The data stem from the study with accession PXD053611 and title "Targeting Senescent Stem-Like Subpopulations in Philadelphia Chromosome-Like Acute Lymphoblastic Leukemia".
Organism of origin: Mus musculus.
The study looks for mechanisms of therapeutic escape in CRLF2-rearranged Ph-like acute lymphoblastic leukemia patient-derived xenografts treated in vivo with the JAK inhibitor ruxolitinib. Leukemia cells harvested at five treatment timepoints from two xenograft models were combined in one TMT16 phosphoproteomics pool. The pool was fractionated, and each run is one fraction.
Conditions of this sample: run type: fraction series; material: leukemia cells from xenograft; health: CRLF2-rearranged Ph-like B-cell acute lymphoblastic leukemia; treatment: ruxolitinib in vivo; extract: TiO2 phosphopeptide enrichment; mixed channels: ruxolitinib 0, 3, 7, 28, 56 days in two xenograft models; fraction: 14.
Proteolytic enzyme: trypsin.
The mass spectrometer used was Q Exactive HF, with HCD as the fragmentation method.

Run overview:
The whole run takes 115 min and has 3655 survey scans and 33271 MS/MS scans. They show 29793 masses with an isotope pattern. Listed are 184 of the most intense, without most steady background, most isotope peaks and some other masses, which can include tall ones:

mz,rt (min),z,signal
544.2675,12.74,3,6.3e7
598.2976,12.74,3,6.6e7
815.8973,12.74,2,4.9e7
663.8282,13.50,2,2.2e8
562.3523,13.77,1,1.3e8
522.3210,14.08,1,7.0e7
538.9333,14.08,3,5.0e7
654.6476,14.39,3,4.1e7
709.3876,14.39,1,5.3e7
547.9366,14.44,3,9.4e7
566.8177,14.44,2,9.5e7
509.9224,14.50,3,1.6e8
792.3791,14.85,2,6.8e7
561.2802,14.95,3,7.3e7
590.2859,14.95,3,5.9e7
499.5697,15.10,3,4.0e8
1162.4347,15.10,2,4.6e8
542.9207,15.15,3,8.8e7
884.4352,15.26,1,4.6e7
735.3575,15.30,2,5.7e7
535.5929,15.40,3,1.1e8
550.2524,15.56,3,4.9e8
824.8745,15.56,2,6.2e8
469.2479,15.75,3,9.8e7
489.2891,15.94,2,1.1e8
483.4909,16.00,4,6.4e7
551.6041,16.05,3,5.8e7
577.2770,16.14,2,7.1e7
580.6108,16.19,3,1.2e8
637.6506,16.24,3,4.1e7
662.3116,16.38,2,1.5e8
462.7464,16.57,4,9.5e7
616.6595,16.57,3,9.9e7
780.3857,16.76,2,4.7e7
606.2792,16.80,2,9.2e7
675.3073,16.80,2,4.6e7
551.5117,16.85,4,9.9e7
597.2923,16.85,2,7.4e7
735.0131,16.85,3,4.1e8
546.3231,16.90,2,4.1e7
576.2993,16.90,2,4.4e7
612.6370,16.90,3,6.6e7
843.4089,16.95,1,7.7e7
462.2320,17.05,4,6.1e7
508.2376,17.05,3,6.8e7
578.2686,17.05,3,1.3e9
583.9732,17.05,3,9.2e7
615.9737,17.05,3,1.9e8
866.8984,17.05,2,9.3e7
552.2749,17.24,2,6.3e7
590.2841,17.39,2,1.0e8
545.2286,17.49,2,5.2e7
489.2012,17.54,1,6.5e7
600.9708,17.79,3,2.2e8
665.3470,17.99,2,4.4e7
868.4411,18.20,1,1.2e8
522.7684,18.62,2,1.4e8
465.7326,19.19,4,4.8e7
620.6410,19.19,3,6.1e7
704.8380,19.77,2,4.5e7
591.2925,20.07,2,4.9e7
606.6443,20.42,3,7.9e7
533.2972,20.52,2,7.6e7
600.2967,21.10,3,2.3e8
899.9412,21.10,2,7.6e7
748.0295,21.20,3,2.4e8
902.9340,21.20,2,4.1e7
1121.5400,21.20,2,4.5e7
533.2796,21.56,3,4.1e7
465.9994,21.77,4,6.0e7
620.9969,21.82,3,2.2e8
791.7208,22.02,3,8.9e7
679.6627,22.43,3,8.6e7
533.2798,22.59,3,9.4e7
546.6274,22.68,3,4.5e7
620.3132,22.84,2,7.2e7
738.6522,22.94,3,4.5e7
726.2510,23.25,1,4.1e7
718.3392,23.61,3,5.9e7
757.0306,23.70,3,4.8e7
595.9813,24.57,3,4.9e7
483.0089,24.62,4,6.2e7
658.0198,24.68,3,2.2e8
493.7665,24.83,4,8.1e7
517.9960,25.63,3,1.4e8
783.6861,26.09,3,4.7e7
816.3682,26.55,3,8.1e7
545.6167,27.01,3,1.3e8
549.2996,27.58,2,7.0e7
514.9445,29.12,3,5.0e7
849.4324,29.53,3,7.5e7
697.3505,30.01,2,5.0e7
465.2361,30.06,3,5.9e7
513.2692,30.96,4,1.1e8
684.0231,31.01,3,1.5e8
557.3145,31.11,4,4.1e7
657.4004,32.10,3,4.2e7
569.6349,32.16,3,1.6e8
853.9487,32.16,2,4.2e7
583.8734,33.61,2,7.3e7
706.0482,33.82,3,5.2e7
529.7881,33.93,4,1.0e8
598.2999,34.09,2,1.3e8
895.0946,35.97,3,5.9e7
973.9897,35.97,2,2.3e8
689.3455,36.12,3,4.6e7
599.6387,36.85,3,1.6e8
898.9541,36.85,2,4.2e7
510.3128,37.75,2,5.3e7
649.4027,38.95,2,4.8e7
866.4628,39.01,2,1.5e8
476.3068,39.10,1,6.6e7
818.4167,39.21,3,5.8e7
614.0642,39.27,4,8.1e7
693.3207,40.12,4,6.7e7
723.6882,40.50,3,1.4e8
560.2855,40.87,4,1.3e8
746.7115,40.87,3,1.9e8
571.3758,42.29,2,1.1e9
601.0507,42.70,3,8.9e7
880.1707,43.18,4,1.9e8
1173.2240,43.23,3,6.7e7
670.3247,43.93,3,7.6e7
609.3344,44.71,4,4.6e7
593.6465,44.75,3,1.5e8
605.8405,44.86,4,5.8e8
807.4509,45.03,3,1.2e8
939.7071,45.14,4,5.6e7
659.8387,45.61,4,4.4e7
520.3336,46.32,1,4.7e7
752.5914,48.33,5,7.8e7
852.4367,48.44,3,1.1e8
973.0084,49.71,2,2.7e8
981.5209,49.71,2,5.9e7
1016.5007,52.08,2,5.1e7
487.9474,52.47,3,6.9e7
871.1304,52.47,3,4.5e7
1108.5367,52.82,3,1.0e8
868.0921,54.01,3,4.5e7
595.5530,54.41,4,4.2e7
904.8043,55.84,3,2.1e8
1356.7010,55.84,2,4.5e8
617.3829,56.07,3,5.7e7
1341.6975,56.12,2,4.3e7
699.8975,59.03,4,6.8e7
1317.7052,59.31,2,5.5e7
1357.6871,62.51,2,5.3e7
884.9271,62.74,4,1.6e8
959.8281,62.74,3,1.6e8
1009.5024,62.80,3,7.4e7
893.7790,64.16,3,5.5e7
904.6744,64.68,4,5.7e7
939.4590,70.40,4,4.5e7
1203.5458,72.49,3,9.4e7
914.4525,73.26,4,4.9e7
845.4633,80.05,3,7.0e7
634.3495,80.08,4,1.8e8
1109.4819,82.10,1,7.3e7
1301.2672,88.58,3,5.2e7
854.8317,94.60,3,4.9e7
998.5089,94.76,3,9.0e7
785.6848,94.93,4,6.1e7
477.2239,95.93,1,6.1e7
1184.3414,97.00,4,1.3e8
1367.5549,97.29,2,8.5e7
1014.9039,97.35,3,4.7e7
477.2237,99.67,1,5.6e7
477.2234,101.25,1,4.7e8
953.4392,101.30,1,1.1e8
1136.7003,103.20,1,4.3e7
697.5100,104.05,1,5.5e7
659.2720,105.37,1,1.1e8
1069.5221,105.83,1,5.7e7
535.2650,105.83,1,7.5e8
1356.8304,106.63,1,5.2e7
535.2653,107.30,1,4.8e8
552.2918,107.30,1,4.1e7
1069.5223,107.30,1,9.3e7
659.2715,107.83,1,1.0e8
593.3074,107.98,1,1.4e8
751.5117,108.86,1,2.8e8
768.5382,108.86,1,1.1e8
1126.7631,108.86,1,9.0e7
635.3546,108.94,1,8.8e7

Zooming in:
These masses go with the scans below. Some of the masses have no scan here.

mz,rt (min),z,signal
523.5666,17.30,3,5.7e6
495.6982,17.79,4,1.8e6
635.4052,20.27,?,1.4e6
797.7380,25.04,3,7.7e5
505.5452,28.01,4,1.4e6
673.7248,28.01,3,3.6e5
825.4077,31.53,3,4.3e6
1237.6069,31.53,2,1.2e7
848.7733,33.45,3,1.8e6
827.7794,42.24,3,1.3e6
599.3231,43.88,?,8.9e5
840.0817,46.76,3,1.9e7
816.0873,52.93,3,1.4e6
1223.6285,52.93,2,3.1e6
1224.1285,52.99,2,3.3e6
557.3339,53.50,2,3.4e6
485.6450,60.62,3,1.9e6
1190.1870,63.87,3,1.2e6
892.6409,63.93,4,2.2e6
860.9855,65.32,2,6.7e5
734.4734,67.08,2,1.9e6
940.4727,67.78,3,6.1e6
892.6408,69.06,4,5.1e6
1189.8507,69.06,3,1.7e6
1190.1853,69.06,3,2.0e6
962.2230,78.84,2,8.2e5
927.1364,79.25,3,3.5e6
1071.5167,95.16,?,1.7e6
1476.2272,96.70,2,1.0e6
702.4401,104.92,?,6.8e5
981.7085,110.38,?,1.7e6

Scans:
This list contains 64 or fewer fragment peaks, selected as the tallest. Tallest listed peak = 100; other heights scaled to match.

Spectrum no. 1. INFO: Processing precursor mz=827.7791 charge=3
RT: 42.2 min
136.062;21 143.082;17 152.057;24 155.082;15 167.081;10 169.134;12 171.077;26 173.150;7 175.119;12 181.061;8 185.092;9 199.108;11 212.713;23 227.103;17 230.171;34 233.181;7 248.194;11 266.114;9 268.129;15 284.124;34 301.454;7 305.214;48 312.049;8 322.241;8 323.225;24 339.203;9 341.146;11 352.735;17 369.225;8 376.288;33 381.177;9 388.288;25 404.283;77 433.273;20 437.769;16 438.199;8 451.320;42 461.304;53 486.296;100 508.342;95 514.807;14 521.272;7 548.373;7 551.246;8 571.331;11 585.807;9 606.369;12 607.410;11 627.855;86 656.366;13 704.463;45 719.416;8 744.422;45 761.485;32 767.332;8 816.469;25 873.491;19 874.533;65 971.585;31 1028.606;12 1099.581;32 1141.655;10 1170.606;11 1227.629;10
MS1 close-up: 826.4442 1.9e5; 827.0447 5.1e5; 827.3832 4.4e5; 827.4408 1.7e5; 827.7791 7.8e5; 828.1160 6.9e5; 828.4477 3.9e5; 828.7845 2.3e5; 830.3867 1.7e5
Rank 1: [TMTpro]-VGP[Oxidation]P[Oxidation]GPSGNAGP[Oxidation]P[Oxidation]GPP[Oxidation]GPVGK[TMTpro]
Estimated confidence: 75%
Close rivals: anything else (confidence 25%)
Assignments: y7^2+ 486.296 | y2 508.342 | y10^2+ 627.855 | b1 404.283 | y6 874.533 | b2 461.304 | cleaved tag 305.214 | b5 744.422 | y4 704.463 | y1 451.320 | int(GP[Oxidation]P[Oxidation]) 284.124 | a1 376.288 | y5 761.485 | b9 1099.581 | y7 971.585 | int(GP[Oxidation]) 171.077 | int(GP[Oxidation]-CO) 143.082 | int(P[Oxidation]P[Oxidation]) 227.103 | y4^2+ 352.735 | y6^2+ 437.769 | int(GP) 155.082 | int(P[Oxidation]GP) 268.129 | y8^2+ 514.807 | y11^2+ 656.366 | y8 1028.606 | y3 607.410 | int(GP[Oxidation]P[Oxidation]G) 341.146 | y9^2+ 571.331 | int(P[Oxidation]P[Oxidation]-CO) 199.108 | b10 1170.606 | b11 1227.629 | int(PS-H2O) 167.081 | y9 1141.655 | int(P[Oxidation]P[Oxidation]GP) 381.177 | int(PS) 185.092 | int(P[Oxidation]P[Oxidation]GPP[Oxidation]G) 551.246 | int(P[Oxidation]GPP[Oxidation]G) 438.199 | int(PP[Oxidation]GPVG) 521.272

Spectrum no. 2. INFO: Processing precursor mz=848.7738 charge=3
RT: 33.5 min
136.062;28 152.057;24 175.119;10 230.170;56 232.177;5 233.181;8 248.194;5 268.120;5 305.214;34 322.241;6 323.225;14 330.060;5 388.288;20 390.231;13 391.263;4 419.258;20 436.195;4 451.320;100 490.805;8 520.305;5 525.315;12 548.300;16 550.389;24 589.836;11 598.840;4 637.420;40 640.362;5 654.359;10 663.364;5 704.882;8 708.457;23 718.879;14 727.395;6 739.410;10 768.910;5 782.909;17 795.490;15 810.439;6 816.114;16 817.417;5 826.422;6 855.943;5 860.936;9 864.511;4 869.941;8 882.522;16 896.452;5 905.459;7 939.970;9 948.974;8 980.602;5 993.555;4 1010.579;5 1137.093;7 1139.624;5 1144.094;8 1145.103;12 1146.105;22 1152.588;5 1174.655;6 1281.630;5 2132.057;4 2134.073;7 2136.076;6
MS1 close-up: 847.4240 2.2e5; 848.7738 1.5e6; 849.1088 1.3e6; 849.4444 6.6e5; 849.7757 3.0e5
Rank 1: [TMTpro]-NEK[TMTpro]S[Phospho]EEEQSSASVK[TMTpro]
Estimated confidence: 99%
Assignments: y1 451.320 | y3 637.420 | cleaved tag 305.214 | y2 550.389 | y4 708.457 | b1 419.258 | b8-H3PO4^2+ 782.909 | b2 548.300 | y6 882.522 | p-H3PO4^3+ 816.114 | y5 795.490 | b7-H3PO4^2+ 718.879 | b4-H3PO4^2+ 525.315 | b5-H3PO4^2+ 589.836 | b6-H3PO4^2+ 654.359 | b10-H3PO4^2+ 869.941 | b12-H3PO4^2+ 948.974 | b3^2+ 490.805 | b11-H3PO4^2+ 905.459 | b9-H3PO4^2+ 826.422 | a2 520.305 | y7 1010.579 | b3 980.602 | y8 1139.624 | y6-H2O 864.511 | y7-NH3 993.555 | a1 391.263

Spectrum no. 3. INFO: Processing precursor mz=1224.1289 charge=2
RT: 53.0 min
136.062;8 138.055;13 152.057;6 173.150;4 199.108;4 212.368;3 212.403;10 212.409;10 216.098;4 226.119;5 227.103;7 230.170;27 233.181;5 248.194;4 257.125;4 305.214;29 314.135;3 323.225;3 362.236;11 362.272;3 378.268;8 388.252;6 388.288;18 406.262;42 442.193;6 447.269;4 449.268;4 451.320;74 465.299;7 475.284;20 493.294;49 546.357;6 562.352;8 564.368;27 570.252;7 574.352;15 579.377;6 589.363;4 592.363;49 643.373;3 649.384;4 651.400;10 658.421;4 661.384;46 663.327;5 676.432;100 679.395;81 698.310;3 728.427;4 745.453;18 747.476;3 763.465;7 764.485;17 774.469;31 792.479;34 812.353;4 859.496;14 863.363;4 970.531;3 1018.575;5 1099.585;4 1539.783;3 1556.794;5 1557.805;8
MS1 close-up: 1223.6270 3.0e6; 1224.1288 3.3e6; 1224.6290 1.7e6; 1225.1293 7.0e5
Rank 1: [TMTpro]-TSVSLPESQQQNS[Phospho]PQK[TMTpro] at M+1
Estimated confidence: 95%
Assignments: y3 676.432 | b4 679.395 | y1 451.320 | b3 592.363 | b2 493.294 | b4-H2O 661.384 | b1 406.262 | b5 792.479 | b5-H2O 774.469 | cleaved tag 305.214 | a3 564.368 | b2-H2O 475.284 | y4-H3PO4 745.453 | a5 764.485 | b3-H2O 574.352 | y5-H3PO4 859.496 | a4 651.400 | y2-NH3 562.352 | y11-H3PO4 M+1 1557.805 | a1 378.268 | int(PE) 227.103 | a2 465.299 | int(PESQQ) 570.252 | int(PESQ) 442.193 | y2 579.377 | b7 1018.575 | y11-H3PO4 1556.794 | int(PQ) 226.119 | y3-H2O 658.421 | int(SQ) 216.098 | int(QQ) 257.125 | int(PE-CO) 199.108 | int(PES) 314.135 | int(PESQQQ) 698.310

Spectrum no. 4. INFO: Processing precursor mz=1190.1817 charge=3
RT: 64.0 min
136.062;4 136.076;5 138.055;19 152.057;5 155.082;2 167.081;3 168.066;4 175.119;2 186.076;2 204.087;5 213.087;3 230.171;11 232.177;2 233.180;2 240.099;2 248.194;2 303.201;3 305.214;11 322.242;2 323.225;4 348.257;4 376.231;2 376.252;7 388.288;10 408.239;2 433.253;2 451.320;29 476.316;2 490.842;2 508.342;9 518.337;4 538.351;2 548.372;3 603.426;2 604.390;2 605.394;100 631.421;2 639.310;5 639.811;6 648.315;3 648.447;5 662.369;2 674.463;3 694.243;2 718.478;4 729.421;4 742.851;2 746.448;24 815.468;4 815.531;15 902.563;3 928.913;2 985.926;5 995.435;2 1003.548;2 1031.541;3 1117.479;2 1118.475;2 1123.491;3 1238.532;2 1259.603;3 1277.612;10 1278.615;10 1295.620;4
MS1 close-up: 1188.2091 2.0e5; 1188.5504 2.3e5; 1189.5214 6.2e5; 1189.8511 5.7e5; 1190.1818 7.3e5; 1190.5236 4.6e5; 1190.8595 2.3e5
Rank 1: [TMTpro]-GRLDSSEMDHS[Phospho]EN[Deamidated]EDY[Phospho]TM[Oxidation]SSPLPGK[TMTpro] at M+1
Estimated confidence: 20%
Close rivals: [TMTpro]-GRLDS[Phospho]SEMDHS[Phospho]ENEDYTM[Oxidation]SSPLPGK[TMTpro] at M+2 (confidence 15%); [TMTpro]-GRLDS[Phospho]SEMDHSENEDYTM[Oxidation]S[Phospho]SPLPGK[TMTpro] at M+2 (confidence 10%); [TMTpro]-GRLDS[Phospho]SEMDHSENEDY[Phospho]TM[Oxidation]SSPLPGK[TMTpro] at M+2 (confidence 5%); anything else (confidence 50%)
Assignments, assuming the first: y3 605.394 | y1 451.320 | b4 746.448 | y5 815.531 | cleaved tag 305.214 | b9-H2O M+1 1278.615 | b9-H2O 1277.612 | y2 508.342 | b9-H2O^2+ M+1 639.811 | b9-H2O^2+ 639.310 | immonium Y 136.076 | b4-NH3 729.421 | b5-H2O 815.468 | y4 718.478 | b2 518.337 | b9 1295.620 | b7-H2O 1031.541 | y6 902.563 | y3^2+ 303.201 | b9^2+ 648.315 | int(PG) 155.082 | a3 603.426 | b3 631.421 | b5-H2O^2+ 408.239

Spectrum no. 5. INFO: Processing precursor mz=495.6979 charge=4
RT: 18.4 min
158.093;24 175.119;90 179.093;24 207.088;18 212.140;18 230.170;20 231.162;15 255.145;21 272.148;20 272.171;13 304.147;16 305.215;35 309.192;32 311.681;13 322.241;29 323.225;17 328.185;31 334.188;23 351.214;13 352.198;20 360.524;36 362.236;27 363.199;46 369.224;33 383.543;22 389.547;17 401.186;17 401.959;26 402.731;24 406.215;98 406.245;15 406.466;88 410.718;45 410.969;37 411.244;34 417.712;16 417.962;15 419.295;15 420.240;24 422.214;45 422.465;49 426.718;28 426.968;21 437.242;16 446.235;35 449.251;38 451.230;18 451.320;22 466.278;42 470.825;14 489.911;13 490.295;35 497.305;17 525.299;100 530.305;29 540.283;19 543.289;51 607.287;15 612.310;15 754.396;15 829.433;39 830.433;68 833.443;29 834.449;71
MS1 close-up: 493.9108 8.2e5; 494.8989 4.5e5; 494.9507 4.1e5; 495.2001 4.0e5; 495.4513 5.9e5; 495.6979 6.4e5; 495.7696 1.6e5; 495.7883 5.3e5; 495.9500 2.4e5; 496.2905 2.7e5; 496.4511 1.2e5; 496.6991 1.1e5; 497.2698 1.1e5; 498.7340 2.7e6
Rank 1: none found

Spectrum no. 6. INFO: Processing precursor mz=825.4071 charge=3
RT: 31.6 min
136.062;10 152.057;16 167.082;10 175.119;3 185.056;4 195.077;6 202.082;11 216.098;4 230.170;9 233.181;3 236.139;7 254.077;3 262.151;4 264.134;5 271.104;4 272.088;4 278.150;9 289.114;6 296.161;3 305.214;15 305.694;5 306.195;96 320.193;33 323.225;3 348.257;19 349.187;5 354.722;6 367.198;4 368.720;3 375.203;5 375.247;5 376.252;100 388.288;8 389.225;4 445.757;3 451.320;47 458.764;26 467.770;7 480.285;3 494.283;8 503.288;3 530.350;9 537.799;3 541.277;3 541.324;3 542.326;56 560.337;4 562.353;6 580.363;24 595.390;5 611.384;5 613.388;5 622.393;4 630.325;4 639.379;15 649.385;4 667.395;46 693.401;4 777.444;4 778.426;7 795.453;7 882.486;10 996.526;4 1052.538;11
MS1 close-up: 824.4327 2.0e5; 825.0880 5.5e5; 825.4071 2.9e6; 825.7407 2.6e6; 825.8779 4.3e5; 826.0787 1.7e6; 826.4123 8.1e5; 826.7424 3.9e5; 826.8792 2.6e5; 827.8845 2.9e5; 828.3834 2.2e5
Rank 1: [TMTpro]-APS[Phospho]PPPTASNSSNSQSEK[TMTpro]
Estimated confidence: 98%
Assignments: b1 376.252 | b3-H3PO4 542.326 | y1 451.320 | y3 667.395 | y2 580.363 | a1 348.257 | cleaved tag 305.214 | b4-H3PO4 639.379 | int(SN) 202.082 | y5 882.486 | int(PPT-H2O) 278.150 | y4-NH3 778.426 | y4 795.453 | int(SNS) 289.114 | y2-H2O 562.353 | y4-H2O^2+ 389.225 | int(PPTA) 367.198 | int(SQ) 216.098 | y4-H2O 777.444 | y3-H2O 649.385 | int(SNS-H2O) 271.104 | y6 996.526 | int(PPT) 296.161

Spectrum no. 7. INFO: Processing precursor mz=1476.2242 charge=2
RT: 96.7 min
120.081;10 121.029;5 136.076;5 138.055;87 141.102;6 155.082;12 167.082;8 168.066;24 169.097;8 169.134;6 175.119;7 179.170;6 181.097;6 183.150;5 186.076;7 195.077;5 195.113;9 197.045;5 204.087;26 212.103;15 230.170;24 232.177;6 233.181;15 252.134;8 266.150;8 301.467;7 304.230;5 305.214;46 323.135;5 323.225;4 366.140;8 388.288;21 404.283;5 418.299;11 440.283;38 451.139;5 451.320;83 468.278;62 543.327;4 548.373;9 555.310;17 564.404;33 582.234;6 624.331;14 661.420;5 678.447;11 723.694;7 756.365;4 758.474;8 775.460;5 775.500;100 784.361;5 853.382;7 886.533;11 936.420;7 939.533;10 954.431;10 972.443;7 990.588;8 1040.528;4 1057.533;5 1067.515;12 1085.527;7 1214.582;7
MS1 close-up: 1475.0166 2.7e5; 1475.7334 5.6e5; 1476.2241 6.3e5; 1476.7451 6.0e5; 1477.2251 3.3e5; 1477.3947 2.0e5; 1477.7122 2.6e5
Rank 1: [TMTpro]-YSS[Phospho]C[Carbamidomethyl]STIFLDDSTVSQPNLK[TMTpro] at M+1
Estimated confidence: 60%
Close rivals: [TMTpro]-YSSC[Carbamidomethyl]S[Phospho]TIFLDDSTVSQPNLK[TMTpro] at M+1 (confidence 20%); [TMTpro]-YSSC[Carbamidomethyl]ST[Phospho]IFLDDSTVSQPNLK[TMTpro] at M+1 (confidence 10%)
The peaks do not settle the modification site.
Assignments, assuming the first: y4 775.500 | y1 451.320 | b1 468.278 | cleaved tag 305.214 | a1 440.283 | y2 564.404 | b2 555.310 | int(PN) 212.103 | b3-H3PO4 624.331 | y3 678.447 | y5-NH3 886.533 | immonium F 120.081 | y4-NH3 758.474 | y6 990.588 | b6-H3PO4 972.443 | b7-H3PO4 1085.527 | b4-H3PO4 784.361 | y3-NH3 661.420 | immonium Y 136.076

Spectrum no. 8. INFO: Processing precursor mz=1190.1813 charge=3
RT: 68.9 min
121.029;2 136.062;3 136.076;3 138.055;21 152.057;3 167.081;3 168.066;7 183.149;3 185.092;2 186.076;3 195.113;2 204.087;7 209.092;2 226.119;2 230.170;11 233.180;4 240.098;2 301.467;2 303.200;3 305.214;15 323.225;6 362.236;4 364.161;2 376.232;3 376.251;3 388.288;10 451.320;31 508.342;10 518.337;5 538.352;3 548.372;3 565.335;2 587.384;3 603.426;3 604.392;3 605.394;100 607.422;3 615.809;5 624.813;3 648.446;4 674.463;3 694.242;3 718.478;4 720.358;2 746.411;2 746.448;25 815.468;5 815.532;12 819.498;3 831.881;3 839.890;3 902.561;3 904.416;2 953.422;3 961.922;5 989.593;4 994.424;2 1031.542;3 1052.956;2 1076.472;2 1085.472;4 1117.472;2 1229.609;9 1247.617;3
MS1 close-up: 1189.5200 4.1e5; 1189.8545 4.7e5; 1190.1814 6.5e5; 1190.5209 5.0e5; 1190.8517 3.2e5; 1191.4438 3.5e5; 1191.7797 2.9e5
Rank 1: [TMTpro]-GRLDS[Phospho]SEM[Oxidation]DHS[Phospho]ENEDYTMSSPLPGK[TMTpro] at M+2
Estimated confidence: 15%
Close rivals: [TMTpro]-GRLDSS[Phospho]EM[Oxidation]DHSEN[Deamidated]EDY[Phospho]TMSSPLPGK[TMTpro] at M+1 (confidence 10%); [TMTpro]-GRLDS[Phospho]SEM[Oxidation]DHSENEDY[Phospho]TMSSPLPGK[TMTpro] at M+2 (confidence 10%); [TMTpro]-GRLDS[Phospho]SEM[Oxidation]DHSENEDYT[Phospho]MSSPLPGK[TMTpro] at M+2 (confidence 10%); anything else (confidence 55%)
Assignments, assuming the first: y3 605.394 | y1 451.320 | b4 746.448 | cleaved tag 305.214 | y5 815.532 | y2 508.342 | b5-H3PO4 815.468 | b2 518.337 | y4 718.478 | y7 989.593 | b1 362.236 | b7-H3PO4 1031.542 | y6 902.561 | y3^2+ 303.200 | int(SP-H2O) 167.081 | y3-H2O 587.384 | immonium Y 136.076 | a3 603.426 | int(SP) 185.092

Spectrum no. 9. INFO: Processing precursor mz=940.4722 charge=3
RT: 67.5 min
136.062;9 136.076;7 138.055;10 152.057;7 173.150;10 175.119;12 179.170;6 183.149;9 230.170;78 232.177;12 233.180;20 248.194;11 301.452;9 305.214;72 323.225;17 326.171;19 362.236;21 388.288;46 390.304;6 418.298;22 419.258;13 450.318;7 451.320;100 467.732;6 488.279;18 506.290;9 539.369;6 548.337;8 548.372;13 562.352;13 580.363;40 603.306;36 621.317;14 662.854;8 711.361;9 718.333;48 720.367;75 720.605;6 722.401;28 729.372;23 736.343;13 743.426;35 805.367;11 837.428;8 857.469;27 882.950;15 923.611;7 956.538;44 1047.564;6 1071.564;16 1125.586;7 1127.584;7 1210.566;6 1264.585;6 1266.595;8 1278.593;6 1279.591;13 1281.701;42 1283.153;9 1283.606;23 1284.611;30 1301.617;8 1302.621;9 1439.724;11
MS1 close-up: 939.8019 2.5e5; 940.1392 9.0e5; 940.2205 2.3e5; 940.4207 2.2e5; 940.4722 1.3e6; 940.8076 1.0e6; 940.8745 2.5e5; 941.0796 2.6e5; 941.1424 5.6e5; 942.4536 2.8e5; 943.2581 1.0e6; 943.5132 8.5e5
Rank 1: [TMTpro]-GGSDDS[Phospho]SK[TMTpro]DPIDVNYEK[TMTpro] at M+1
Estimated confidence: 75%
Close rivals: [TMTpro]-GGSDDSS[Phospho]K[TMTpro]DPIDVNYEK[TMTpro] at M+1 (confidence 25%)
The peaks do not settle the modification site.
Assignments, assuming the first: y1 451.320 | b9-H3PO4^2+ 720.367 | cleaved tag 305.214 | b5-H2O 718.333 | y5 956.538 | y8 1281.701 | y2 580.363 | b4-H2O 603.306 | y3 743.426 | y4 857.469 | b1 362.236 | int(DPI) 326.171 | b3-H2O 488.279 | y6 1071.564 | b12-H3PO4^2+ 882.950 | b4 621.317 | b2 419.258 | y2-H2O 562.352 | b5 736.343 | b9-H3PO4 1439.724 | b6-H3PO4 805.367 | b3 506.290 | b8-H3PO4^2+ 662.854 | int(K[TMTpro]D) 548.337 | immonium Y 136.076

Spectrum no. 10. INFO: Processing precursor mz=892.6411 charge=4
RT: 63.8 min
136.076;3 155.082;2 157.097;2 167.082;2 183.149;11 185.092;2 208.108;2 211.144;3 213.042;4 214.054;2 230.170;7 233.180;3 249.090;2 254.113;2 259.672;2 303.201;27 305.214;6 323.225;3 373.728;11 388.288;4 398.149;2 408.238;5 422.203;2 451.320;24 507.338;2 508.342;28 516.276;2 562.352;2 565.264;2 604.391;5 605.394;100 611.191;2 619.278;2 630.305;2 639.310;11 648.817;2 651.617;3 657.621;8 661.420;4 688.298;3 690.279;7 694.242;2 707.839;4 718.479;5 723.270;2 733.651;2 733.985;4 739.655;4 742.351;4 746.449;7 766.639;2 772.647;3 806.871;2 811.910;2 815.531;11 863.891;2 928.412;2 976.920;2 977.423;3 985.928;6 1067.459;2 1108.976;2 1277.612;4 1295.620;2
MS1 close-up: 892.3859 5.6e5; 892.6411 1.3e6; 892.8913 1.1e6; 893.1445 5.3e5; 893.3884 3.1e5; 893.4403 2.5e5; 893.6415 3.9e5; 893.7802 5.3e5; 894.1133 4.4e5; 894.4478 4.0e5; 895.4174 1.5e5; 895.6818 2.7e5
Rank 1: [TMTpro]-GRLDS[Phospho]SEMDHSENEDYTM[Oxidation]SS[Phospho]PLPGK[TMTpro] at M+1
Estimated confidence: 45%
Close rivals: [TMTpro]-GRLDS[Phospho]SEMDHS[Phospho]ENEDYTM[Oxidation]SSPLPGK[TMTpro] at M+1 (confidence 15%); [TMTpro]-GRLDS[Phospho]SEMDHSENEDYTM[Oxidation]S[Phospho]SPLPGK[TMTpro] at M+1 (confidence 10%); [TMTpro]-GRLDS[Phospho]SEMDHSENEDYT[Phospho]M[Oxidation]SSPLPGK[TMTpro] at M+1 (confidence 5%); anything else (confidence 25%)
The peaks do not settle the modification site.
Assignments, assuming the first: y3 605.394 | y2 508.342 | y3^2+ 303.201 | y1 451.320 | b4^2+ 373.728 | int(PL-CO) 183.149 | b9-H3PO4^2+ 639.310 | y5 815.531 | b4 746.449 | cleaved tag 305.214 | y4 718.479 | b5-H3PO4^2+ 408.238 | b9-H3PO4 1277.612 | b10-H3PO4^2+ 707.839 | immonium Y 136.076 | int(PL) 211.144 | b9^2+ 688.298 | int(PG) 155.082 | int(TM[Oxidation]) 249.090 | b7-H3PO4^2+ 516.276 | b2^2+ 259.672 | b7^2+ 565.264

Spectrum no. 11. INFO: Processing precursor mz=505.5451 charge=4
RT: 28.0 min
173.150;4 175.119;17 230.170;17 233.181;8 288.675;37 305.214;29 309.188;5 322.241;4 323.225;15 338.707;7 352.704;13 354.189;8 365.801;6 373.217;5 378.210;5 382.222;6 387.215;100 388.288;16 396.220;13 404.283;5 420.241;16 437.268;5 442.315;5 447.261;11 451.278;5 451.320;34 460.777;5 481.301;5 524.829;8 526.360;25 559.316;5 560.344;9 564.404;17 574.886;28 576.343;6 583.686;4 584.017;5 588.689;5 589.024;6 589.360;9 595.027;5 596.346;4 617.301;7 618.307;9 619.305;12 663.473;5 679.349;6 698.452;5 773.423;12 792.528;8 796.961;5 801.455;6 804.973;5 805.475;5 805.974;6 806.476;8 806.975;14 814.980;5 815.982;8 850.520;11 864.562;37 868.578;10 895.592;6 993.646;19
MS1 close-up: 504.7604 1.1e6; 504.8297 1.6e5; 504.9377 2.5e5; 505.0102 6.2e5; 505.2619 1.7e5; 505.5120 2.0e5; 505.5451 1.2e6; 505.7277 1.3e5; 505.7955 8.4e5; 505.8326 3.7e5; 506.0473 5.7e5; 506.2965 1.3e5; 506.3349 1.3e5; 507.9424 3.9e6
Rank 1: [TMTpro]-DRQS[Phospho]PPAK[TMTpro]K[TMTpro]
Estimated confidence: 99%
Assignments: b4-H3PO4^2+ 387.215 | b2^2+ 288.675 | y1 451.320 | cleaved tag 305.214 | y5^2+ 574.886 | y4^2+ 526.360 | b1 420.241 | b3^2+ 352.704 | b4-H3PO4 773.423 | b2 576.343 | b2-NH3 559.316 | y2^2+ 442.315 | int(PPAK[TMTpro]) 698.452

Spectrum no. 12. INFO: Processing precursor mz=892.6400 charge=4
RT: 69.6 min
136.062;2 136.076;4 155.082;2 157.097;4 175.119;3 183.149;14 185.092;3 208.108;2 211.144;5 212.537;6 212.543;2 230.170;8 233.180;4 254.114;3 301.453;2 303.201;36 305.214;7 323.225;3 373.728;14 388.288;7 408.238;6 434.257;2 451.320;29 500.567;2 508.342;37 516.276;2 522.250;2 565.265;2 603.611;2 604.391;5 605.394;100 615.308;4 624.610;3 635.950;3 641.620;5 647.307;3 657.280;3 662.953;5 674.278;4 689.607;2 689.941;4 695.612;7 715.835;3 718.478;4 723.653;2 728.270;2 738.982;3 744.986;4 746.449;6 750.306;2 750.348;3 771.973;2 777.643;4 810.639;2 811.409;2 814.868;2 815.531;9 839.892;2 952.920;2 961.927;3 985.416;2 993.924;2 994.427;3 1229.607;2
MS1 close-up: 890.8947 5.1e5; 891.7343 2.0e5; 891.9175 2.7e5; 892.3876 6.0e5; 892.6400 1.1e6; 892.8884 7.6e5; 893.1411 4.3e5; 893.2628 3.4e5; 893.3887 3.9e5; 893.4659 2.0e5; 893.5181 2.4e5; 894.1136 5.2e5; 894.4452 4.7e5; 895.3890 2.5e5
Rank 1: [TMTpro]-GRLDS[Phospho]SEM[Oxidation]DHSENEDYTMSS[Phospho]PLPGK[TMTpro] at M+1
Estimated confidence: 35%
Close rivals: [TMTpro]-GRLDS[Phospho]SEM[Oxidation]DHS[Phospho]ENEDYTMSSPLPGK[TMTpro] at M+1 (confidence 20%); [TMTpro]-GRLDS[Phospho]SEM[Oxidation]DHSENEDYTMS[Phospho]SPLPGK[TMTpro] at M+1 (confidence 10%); [TMTpro]-GRLDS[Phospho]SEM[Oxidation]DHSENEDYT[Phospho]MSSPLPGK[TMTpro] at M+1 (confidence 5%); anything else (confidence 30%)
The peaks do not settle the modification site.
Assignments, assuming the first: y3 605.394 | y2 508.342 | y3^2+ 303.201 | y1 451.320 | int(PL-CO) 183.149 | b4^2+ 373.728 | y5 815.531 | cleaved tag 305.214 | b4 746.449 | b5-H3PO4^2+ 408.238 | int(PL) 211.144 | y4 718.478 | immonium Y 136.076 | b9-H3PO4^2+ 647.307 | b10-H3PO4^2+ 715.835 | int(PG) 155.082 | b7^2+ 565.265 | b7-H3PO4^2+ 516.276

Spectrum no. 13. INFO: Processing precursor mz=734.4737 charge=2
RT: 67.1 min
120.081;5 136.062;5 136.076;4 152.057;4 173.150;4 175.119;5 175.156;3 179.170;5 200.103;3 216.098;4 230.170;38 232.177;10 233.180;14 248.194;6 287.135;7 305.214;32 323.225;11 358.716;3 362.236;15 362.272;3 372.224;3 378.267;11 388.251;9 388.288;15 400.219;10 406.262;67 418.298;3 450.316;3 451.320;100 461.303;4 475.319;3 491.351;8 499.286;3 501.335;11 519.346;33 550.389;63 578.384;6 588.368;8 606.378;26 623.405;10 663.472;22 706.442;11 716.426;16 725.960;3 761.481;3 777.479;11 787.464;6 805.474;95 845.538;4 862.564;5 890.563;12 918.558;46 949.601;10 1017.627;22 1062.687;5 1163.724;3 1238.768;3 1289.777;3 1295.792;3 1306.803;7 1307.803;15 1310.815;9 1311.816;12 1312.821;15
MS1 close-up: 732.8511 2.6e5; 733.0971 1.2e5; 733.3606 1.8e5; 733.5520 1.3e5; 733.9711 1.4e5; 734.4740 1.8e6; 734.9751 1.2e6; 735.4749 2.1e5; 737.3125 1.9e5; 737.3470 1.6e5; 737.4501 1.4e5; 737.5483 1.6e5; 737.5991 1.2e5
Rank 1: [TMTpro]-TLSQAIVK[TMTpro]
Estimated confidence: 99%
Assignments: y1 451.320 | b5 805.474 | b1 406.262 | y2 550.389 | b6 918.558 | b2 519.346 | cleaved tag 305.214 | b3 606.378 | b7 1017.627 | y3 663.472 | b4-H2O 716.426 | a6 890.563 | a5 777.479 | a1 378.267 | b2-H2O 501.335 | int(LSQA) 400.219 | y6 949.601 | a2 491.351 | b3-H2O 588.368 | int(SQA) 287.135 | b5-H2O 787.464 | a3 578.384 | y7 1062.687 | y5 862.564 | int(SQ) 216.098 | y5-NH3 845.538 | p-NH3^2+ 725.960 | int(QA) 200.103

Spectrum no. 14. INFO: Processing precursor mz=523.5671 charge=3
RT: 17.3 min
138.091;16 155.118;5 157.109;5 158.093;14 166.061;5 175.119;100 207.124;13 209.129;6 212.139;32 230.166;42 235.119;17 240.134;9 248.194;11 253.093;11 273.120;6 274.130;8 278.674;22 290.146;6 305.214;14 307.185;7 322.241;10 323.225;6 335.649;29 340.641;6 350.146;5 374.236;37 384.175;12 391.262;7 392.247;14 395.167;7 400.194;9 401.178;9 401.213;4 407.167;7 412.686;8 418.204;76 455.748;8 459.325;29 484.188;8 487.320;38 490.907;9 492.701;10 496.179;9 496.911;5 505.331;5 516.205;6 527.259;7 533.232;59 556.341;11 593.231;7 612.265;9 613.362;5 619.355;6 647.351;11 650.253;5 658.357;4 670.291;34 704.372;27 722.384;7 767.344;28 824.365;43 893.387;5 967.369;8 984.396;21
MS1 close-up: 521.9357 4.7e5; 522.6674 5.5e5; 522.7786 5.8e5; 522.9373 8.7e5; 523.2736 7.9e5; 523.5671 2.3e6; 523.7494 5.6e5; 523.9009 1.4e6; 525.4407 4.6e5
Rank 1: [TMTpro]-S[Phospho]IC[Carbamidomethyl]GPHDQDR
Estimated confidence: 99%
Assignments: y1 175.119 | y3 418.204 | y4 533.232 | y7 824.365 | b2-H3PO4 487.320 | y5 670.291 | y5^2+ 335.649 | y6 767.344 | b4-H3PO4 704.372 | y8 984.396 | int(PH) 235.119 | y1-NH3 158.093 | cleaved tag 305.214 | int(PH-CO) 207.124 | y6^2+ 384.175 | int(HD) 253.093 | b3-H3PO4 647.351 | y8^2+ 492.701 | y3-NH3 401.178 | y3-H2O 400.194 | p-H3PO4^3+ 490.907 | int(HDQD) 496.179 | y8-NH3^2+ 484.188 | y7^2+ 412.686 | y8-NH3 967.369 | b7-H3PO4^2+ 527.259 | int(PHDQD) 593.231 | int(GPHD) 407.167 | y2-NH3 273.120 | y2 290.146 | y4-NH3 516.205 | y1-H2O 157.109 | int(PHD) 350.146

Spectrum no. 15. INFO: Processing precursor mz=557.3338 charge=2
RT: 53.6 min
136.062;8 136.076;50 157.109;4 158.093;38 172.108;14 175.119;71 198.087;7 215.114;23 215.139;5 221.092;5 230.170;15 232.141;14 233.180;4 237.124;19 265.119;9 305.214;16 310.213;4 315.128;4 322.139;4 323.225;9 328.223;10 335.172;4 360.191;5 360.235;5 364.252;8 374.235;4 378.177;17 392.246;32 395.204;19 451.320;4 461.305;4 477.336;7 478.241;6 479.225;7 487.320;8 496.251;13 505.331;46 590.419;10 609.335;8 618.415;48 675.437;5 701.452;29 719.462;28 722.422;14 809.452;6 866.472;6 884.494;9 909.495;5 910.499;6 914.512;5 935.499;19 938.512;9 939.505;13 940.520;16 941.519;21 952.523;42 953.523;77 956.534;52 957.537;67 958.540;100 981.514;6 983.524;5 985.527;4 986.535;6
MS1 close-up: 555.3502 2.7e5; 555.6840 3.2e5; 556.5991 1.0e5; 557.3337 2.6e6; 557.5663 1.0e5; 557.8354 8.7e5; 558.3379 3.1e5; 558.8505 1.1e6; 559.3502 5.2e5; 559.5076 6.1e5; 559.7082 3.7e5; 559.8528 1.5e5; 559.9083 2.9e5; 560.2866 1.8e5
Rank 1: [TMTpro]-SLLTYGR
Estimated confidence: 99%
Assignments: y1 175.119 | immonium Y 136.076 | b3 618.415 | b2 505.331 | y1-NH3 158.093 | b1 392.246 | b4-H2O 701.452 | b4 719.462 | y2-NH3 215.114 | int(TY-CO) 237.124 | y3 395.204 | y3-NH3 378.177 | cleaved tag 305.214 | y2 232.141 | y6 722.422 | y4 496.251 | a3 590.419 | int(LLT) 328.223 | int(TY) 265.119 | y5 609.335 | b2-H2O 487.320 | a1 364.252 | a2 477.336 | y4-NH3 479.225 | y4-H2O 478.241 | int(LT) 215.139 | int(YG) 221.092 | int(TYG) 322.139 | int(LLT-H2O) 310.213 | y1-H2O 157.109

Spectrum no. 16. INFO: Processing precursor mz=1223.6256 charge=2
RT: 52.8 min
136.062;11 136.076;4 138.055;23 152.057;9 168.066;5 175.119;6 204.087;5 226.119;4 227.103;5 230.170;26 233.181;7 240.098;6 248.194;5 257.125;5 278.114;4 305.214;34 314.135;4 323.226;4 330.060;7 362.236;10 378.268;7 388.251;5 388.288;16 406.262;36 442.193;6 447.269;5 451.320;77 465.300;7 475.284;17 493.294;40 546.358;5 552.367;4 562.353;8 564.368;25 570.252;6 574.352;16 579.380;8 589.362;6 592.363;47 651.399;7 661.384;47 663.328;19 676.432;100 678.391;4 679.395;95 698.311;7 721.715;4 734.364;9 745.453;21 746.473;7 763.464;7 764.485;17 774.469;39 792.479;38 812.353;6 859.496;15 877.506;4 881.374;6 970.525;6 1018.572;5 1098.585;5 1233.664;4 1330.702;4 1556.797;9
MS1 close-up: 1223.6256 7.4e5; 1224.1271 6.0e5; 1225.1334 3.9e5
Rank 1: [TMTpro]-TSVSLPESQQQNS[Phospho]PQK[TMTpro]
Estimated confidence: 90%
Close rivals: [TMTpro]-TSVSLPES[Phospho]QQQNSPQK[TMTpro] (confidence 10%)
The peaks do not settle the modification site.
Assignments, assuming the first: y3 676.432 | b4 679.395 | y1 451.320 | b4-H2O 661.384 | b3 592.363 | b2 493.294 | b5-H2O 774.469 | b5 792.479 | b1 406.262 | cleaved tag 305.214 | a3 564.368 | y4-H3PO4 745.453 | b2-H2O 475.284 | a5 764.485 | b3-H2O 574.352 | y5-H3PO4 859.496 | y11-H3PO4 1556.797 | y2-NH3 562.353 | y2 579.380 | a1 378.268 | a2 465.300 | a4 651.399 | int(PESQQQ) 698.311 | int(PESQ) 442.193 | int(PESQQ) 570.252 | b7 1018.572 | int(PE) 227.103 | int(QQ) 257.125 | int(PES) 314.135 | int(PQ) 226.119 | b9 1233.664 | y9-H3PO4 1330.702

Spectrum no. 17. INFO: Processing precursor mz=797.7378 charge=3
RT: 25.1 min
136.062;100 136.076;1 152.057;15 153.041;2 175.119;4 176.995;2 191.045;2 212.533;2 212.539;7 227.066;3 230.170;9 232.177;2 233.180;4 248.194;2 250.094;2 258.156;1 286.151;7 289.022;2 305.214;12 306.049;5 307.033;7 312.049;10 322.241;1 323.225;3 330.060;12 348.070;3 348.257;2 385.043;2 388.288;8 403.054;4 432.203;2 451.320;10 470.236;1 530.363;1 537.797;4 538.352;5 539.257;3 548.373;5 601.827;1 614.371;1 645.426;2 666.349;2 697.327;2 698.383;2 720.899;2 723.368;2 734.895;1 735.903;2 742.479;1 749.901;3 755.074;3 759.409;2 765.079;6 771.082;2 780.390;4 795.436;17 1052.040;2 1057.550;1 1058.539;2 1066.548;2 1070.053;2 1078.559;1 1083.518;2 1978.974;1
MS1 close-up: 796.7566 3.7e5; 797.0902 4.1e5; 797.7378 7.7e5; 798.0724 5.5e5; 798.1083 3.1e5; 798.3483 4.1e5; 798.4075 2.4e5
Rank 1: [Acetyl]-SRPSS[Phospho]TGPSANK[TMTpro]PC[Carbamidomethyl]SK[TMTpro]
Estimated confidence: 50%
Close rivals: [Acetyl]-SRPSSTGPS[Phospho]ANK[TMTpro]PC[Carbamidomethyl]SK[TMTpro] (confidence 25%); [Acetyl]-SRPSST[Phospho]GPSANK[TMTpro]PC[Carbamidomethyl]SK[TMTpro] (confidence 20%)
The peaks do not settle the modification site.
Assignments, assuming the first: y4 795.436 | cleaved tag 305.214 | y1 451.320 | b2 286.151 | p-H3PO4^3+ 765.079 | y2 538.352 | b5-H3PO4 539.257 | b12-H3PO4^2+ 749.901 | b7-H3PO4 697.327 | y3 698.383 | a2 258.156 | y5^2+ 614.371 | b4 470.236

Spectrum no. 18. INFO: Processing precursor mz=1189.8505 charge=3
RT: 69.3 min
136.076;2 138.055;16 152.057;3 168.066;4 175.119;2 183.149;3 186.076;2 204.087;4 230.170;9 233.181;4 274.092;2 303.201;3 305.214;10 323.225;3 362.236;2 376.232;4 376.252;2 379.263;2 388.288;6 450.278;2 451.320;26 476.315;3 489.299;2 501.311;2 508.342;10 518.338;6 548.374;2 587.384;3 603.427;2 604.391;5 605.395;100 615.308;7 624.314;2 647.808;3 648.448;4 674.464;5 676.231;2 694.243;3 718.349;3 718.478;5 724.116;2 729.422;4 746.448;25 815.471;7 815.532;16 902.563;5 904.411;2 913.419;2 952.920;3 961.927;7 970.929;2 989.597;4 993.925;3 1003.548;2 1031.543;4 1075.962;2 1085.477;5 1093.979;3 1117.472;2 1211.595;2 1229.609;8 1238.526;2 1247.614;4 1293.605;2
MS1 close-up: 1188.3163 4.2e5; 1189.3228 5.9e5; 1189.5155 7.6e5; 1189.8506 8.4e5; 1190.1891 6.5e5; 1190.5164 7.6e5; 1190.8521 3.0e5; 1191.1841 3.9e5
Rank 1: [TMTpro]-GRLDS[Phospho]SEM[Oxidation]DHS[Phospho]ENEDYTMSSPLPGK[TMTpro] at M+1
Estimated confidence: 25%
Close rivals: [TMTpro]-GRLDS[Phospho]SEM[Oxidation]DHSENEDY[Phospho]TMSSPLPGK[TMTpro] at M+1 (confidence 15%); [TMTpro]-GRLDS[Phospho]SEM[Oxidation]DHSENEDYT[Phospho]MSSPLPGK[TMTpro] at M+1 (confidence 15%); [TMTpro]-GRLDSS[Phospho]EM[Oxidation]DHS[Phospho]ENEDYTMSSPLPGK[TMTpro] at M+1 (confidence 10%); anything else (confidence 35%)
The peaks do not settle the modification site.
Assignments, assuming the first: y3 605.395 | y1 451.320 | b4 746.448 | y5 815.532 | cleaved tag 305.214 | y2 508.342 | b5-H3PO4 815.471 | b2 518.338 | y4 718.478 | y6 902.563 | y7 989.597 | b4-NH3 729.422 | b7-H3PO4 1031.543 | y3-H2O 587.384 | y3^2+ 303.201 | a3 603.427 | b9-H3PO4 1293.605 | immonium Y 136.076 | b2-NH3 501.311 | b1 362.236

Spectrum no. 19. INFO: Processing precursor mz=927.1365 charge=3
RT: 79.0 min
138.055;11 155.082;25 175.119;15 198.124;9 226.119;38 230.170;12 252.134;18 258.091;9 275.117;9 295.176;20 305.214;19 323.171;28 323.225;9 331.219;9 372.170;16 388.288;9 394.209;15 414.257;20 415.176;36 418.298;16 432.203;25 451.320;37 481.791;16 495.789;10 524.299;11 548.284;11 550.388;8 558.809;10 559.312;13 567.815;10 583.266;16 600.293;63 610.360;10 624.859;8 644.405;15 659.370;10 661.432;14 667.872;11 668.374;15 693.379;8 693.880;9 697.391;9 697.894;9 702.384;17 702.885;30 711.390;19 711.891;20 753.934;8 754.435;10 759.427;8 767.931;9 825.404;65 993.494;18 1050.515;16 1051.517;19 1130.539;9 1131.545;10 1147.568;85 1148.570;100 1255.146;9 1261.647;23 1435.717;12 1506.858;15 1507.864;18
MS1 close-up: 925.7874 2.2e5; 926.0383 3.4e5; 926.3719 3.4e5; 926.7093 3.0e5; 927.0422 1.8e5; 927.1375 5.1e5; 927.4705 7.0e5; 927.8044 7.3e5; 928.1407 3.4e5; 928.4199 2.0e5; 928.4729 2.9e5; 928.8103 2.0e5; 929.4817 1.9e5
Rank 1: [TMTpro]-LSRPS[Phospho]YGSISSLPGPAPQPAPC[Carbamidomethyl]R
Estimated confidence: 99%
Assignments: y11 M+1 1148.570 | y11 1147.568 | y7 825.404 | y5 600.293 | int(PQ) 226.119 | y3-NH3 415.176 | int(PQP) 323.171 | y3 432.203 | int(PG) 155.082 | b5-H3PO4^2+ 414.257 | b11-H3PO4^2+ M+1 711.891 | b11-H3PO4^2+ 711.390 | y10 M+1 1051.517 | cleaved tag 305.214 | y9 993.494 | int(PGP) 252.134 | y5-NH3 583.266 | y10 1050.515 | b1 418.298 | b10-H3PO4^2+ M+1 668.374 | b3-NH3 644.405 | int(PAPQ) 394.209 | y1 175.119 | b3 661.432 | int(PGPAPQ) 548.284 | b10-H3PO4^2+ 667.872 | b7-H3PO4^2+ 524.299 | b8-H3PO4^2+ 567.815 | y11-NH3 M+1 1131.545 | b6-H3PO4^2+ 495.789 | b12-H3PO4^2+ 767.931 | b3^2+ 331.219 | int(PC[Carbamidomethyl]) 258.091 | int(PQ-CO) 198.124 | y11-NH3 1130.539

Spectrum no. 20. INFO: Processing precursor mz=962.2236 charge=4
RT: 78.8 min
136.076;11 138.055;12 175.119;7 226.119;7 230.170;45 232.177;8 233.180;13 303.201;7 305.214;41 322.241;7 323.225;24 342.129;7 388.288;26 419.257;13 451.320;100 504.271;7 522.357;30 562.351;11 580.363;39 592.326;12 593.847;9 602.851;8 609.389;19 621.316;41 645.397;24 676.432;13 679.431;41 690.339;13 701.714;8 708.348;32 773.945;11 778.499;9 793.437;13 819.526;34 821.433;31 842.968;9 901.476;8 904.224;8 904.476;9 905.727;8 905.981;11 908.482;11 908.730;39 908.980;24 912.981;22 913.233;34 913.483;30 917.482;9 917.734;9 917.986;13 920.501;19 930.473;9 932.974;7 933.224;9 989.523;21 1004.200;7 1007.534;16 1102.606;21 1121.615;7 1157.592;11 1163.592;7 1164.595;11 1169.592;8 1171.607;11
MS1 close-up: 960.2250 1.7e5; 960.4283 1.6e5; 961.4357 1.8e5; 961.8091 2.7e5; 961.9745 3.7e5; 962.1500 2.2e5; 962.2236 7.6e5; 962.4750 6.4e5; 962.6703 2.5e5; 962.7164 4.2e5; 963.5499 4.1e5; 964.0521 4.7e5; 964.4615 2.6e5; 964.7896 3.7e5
Rank 1: [TMTpro]-NSDSIVSLPQSDRSS[Phospho]SSS[Phospho]QESLNRPLSAK[TMTpro] at M+1
Estimated confidence: 10%
Close rivals: [TMTpro]-NSDSIVSLPQSDRS[Phospho]SSSS[Phospho]QESLNRPLSAK[TMTpro] at M+1 (confidence 10%); [TMTpro]-NSDSIVSLPQS[Phospho]DRSSSSS[Phospho]QESLNRPLSAK[TMTpro] at M+1 (confidence 10%); [TMTpro]-NSDSIVSLPQSDRSS[Phospho]S[Phospho]SSQESLNRPLSAK[TMTpro] at M+1 (confidence 5%); anything else (confidence 65%)
The peaks do not settle the modification site.
Assignments, assuming the first: y1 451.320 | b3 621.316 | cleaved tag 305.214 | y5 819.526 | b4 708.348 | b5 821.433 | y2 522.357 | y9^2+ 645.397 | b7-H2O 989.523 | b8-H2O 1102.606 | y3 609.389 | b6 920.501 | b7 1007.534 | a5 793.437 | b4-H2O 690.339 | b1 419.257 | y11^2+ 773.945 | b15-H3PO4^2+ 930.473

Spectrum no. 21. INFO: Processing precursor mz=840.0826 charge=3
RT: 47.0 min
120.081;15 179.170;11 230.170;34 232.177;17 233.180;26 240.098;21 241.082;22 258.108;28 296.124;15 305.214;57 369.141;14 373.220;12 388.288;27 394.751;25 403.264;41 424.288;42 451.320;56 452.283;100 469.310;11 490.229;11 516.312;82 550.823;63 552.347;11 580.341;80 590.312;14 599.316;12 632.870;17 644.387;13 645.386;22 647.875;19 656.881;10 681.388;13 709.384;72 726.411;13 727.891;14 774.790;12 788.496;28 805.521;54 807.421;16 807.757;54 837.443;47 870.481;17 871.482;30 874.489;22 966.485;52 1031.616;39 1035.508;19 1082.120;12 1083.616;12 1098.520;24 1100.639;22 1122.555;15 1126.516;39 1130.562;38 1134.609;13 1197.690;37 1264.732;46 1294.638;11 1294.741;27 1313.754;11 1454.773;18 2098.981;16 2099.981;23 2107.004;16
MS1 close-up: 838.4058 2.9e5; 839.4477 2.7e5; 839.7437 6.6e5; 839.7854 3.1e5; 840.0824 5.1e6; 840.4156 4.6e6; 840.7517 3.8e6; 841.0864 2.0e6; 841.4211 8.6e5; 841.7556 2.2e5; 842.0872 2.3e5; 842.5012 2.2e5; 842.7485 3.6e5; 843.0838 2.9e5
Rank 1: [TMTpro]-FQEQEC[Carbamidomethyl]PPS[Phospho]PEPTRK[TMTpro]
Estimated confidence: 99%
Assignments: b1 452.283 | y6^2+ 516.312 | b2 580.341 | b3 709.384 | y7-H3PO4^2+ 550.823 | cleaved tag 305.214 | y1 451.320 | y4 805.521 | b5 966.485 | b4 837.443 | a1 424.288 | y4^2+ 403.264 | b6 1126.516 | y6 1031.616 | y8-H3PO4 1197.690 | int(QE) 258.108 | y4-NH3 788.496 | y9-H3PO4 1294.741 | y4-NH3^2+ 394.751 | a6 1098.520 | y7-H3PO4 1100.639 | int(QE-H2O) 240.098 | y9-H3PO4^2+ 647.875 | y10-H3PO4 1454.773 | p-H3PO4^3+ 807.421 | immonium F 120.081 | y10-H3PO4^2+ 727.891 | a3 681.388 | a2 552.347

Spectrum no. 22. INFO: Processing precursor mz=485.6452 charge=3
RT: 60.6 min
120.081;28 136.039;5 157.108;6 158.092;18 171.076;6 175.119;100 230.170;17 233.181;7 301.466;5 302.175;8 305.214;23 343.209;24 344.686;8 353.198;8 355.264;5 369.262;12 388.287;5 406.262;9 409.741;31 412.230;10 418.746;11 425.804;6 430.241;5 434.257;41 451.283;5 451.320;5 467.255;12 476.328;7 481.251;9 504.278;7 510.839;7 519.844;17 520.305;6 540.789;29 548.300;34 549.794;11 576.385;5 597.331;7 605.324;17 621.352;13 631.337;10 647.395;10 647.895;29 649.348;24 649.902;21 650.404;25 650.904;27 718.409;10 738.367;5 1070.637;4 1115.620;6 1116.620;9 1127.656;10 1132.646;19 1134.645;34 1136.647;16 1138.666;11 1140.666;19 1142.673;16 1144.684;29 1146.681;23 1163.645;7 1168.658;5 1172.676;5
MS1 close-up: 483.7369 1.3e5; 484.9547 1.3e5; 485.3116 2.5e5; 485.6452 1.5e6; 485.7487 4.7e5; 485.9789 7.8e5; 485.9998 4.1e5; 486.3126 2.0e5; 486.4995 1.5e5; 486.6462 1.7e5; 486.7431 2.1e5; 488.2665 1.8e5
Rank 1: [TMTpro]-K[TMTpro]LTSLER
Estimated confidence: 99%
Assignments: y1 175.119 | cleaved tag 305.214 | y1-NH3 158.092 | b4^2+ 519.844 | y5 605.324 | b1^2+ 369.262 | y6 718.409 | y4 504.278 | b4-H2O^2+ 510.839 | b3^2+ 476.328 | y1-H2O 157.108 | b2^2+ 425.804 | b5^2+ 576.385

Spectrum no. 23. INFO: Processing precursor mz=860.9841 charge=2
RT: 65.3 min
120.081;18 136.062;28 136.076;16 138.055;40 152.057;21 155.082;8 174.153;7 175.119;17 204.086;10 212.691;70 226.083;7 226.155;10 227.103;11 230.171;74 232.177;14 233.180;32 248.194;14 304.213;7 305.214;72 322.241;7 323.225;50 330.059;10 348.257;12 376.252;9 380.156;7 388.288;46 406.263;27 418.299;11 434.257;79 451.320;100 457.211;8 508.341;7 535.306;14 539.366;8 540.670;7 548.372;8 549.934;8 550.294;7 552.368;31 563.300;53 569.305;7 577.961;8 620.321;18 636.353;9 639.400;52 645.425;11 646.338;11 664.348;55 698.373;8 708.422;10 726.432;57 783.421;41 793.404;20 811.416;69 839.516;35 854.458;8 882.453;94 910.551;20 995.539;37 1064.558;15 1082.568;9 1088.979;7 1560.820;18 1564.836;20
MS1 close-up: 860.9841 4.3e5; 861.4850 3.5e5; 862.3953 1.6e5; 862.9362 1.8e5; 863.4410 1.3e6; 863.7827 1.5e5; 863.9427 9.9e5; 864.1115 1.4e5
Rank 1: [TMTpro]-EETFALSSTK[TMTpro]
Estimated confidence: 99%
Assignments: y1 451.320 | b5 882.453 | b1 434.257 | cleaved tag 305.214 | b4 811.416 | y4 726.432 | b3 664.348 | b2 563.300 | y3 639.400 | a4 783.421 | b6 995.539 | y5 839.516 | y2 552.368 | a1 406.263 | b4-H2O 793.404 | y6 910.551 | immonium F 120.081 | b7-H2O 1064.558 | a2 535.306 | b3-H2O 646.338 | y4-H2O 708.422 | b7 1082.568 | a3 636.353 | a5 854.458

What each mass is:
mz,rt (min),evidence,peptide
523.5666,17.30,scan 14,[TMTpro]-S[Phospho]IC[Carbamidomethyl]GPHDQDR
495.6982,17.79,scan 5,no label
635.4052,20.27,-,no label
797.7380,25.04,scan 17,[Acetyl]-SRPSS[Phospho]TGPSANK[TMTpro]PC[Carbamidomethyl]SK[TMTpro] (site uncertain)
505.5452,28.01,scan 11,[TMTpro]-DRQS[Phospho]PPAK[TMTpro]K[TMTpro]
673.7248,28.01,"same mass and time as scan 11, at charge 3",[TMTpro]-DRQS[Phospho]PPAK[TMTpro]K[TMTpro]
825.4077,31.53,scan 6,[TMTpro]-APS[Phospho]PPPTASNSSNSQSEK[TMTpro]
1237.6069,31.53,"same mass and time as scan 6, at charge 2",[TMTpro]-APS[Phospho]PPPTASNSSNSQSEK[TMTpro]
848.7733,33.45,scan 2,[TMTpro]-NEK[TMTpro]S[Phospho]EEEQSSASVK[TMTpro]
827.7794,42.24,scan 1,[TMTpro]-VGP[Oxidation]P[Oxidation]GPSGNAGP[Oxidation]P[Oxidation]GPP[Oxidation]GPVGK[TMTpro] (uncertain)
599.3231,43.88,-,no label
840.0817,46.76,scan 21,[TMTpro]-FQEQEC[Carbamidomethyl]PPS[Phospho]PEPTRK[TMTpro]
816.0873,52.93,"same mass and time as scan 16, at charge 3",[TMTpro]-TSVSLPESQQQNS[Phospho]PQK[TMTpro] (site uncertain)
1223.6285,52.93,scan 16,[TMTpro]-TSVSLPESQQQNS[Phospho]PQK[TMTpro] (site uncertain)
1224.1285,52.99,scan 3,[TMTpro]-TSVSLPESQQQNS[Phospho]PQK[TMTpro] at M+1
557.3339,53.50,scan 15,[TMTpro]-SLLTYGR
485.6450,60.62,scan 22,[TMTpro]-K[TMTpro]LTSLER
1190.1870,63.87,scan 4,[TMTpro]-GRLDSSEMDHS[Phospho]EN[Deamidated]EDY[Phospho]TM[Oxidation]SSPLPGK[TMTpro] at M+1 (only a guess)
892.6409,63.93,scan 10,[TMTpro]-GRLDS[Phospho]SEMDHSENEDYTM[Oxidation]SS[Phospho]PLPGK[TMTpro] at M+1 (only a guess)
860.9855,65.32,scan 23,[TMTpro]-EETFALSSTK[TMTpro]
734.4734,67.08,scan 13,[TMTpro]-TLSQAIVK[TMTpro]
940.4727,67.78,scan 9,[TMTpro]-GGSDDS[Phospho]SK[TMTpro]DPIDVNYEK[TMTpro] at M+1 (site uncertain)
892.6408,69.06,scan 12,[TMTpro]-GRLDS[Phospho]SEM[Oxidation]DHSENEDYTMSS[Phospho]PLPGK[TMTpro] at M+1 (only a guess)
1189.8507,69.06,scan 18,[TMTpro]-GRLDS[Phospho]SEM[Oxidation]DHS[Phospho]ENEDYTMSSPLPGK[TMTpro] at M+1 (only a guess)
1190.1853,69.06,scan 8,[TMTpro]-GRLDS[Phospho]SEM[Oxidation]DHS[Phospho]ENEDYTMSSPLPGK[TMTpro] at M+2 (only a guess)
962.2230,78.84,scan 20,[TMTpro]-NSDSIVSLPQSDRSS[Phospho]SSS[Phospho]QESLNRPLSAK[TMTpro] at M+1 (only a guess)
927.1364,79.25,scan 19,[TMTpro]-LSRPS[Phospho]YGSISSLPGPAPQPAPC[Carbamidomethyl]R
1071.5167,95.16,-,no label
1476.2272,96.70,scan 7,[TMTpro]-YSS[Phospho]C[Carbamidomethyl]STIFLDDSTVSQPNLK[TMTpro] at M+1 (site uncertain)
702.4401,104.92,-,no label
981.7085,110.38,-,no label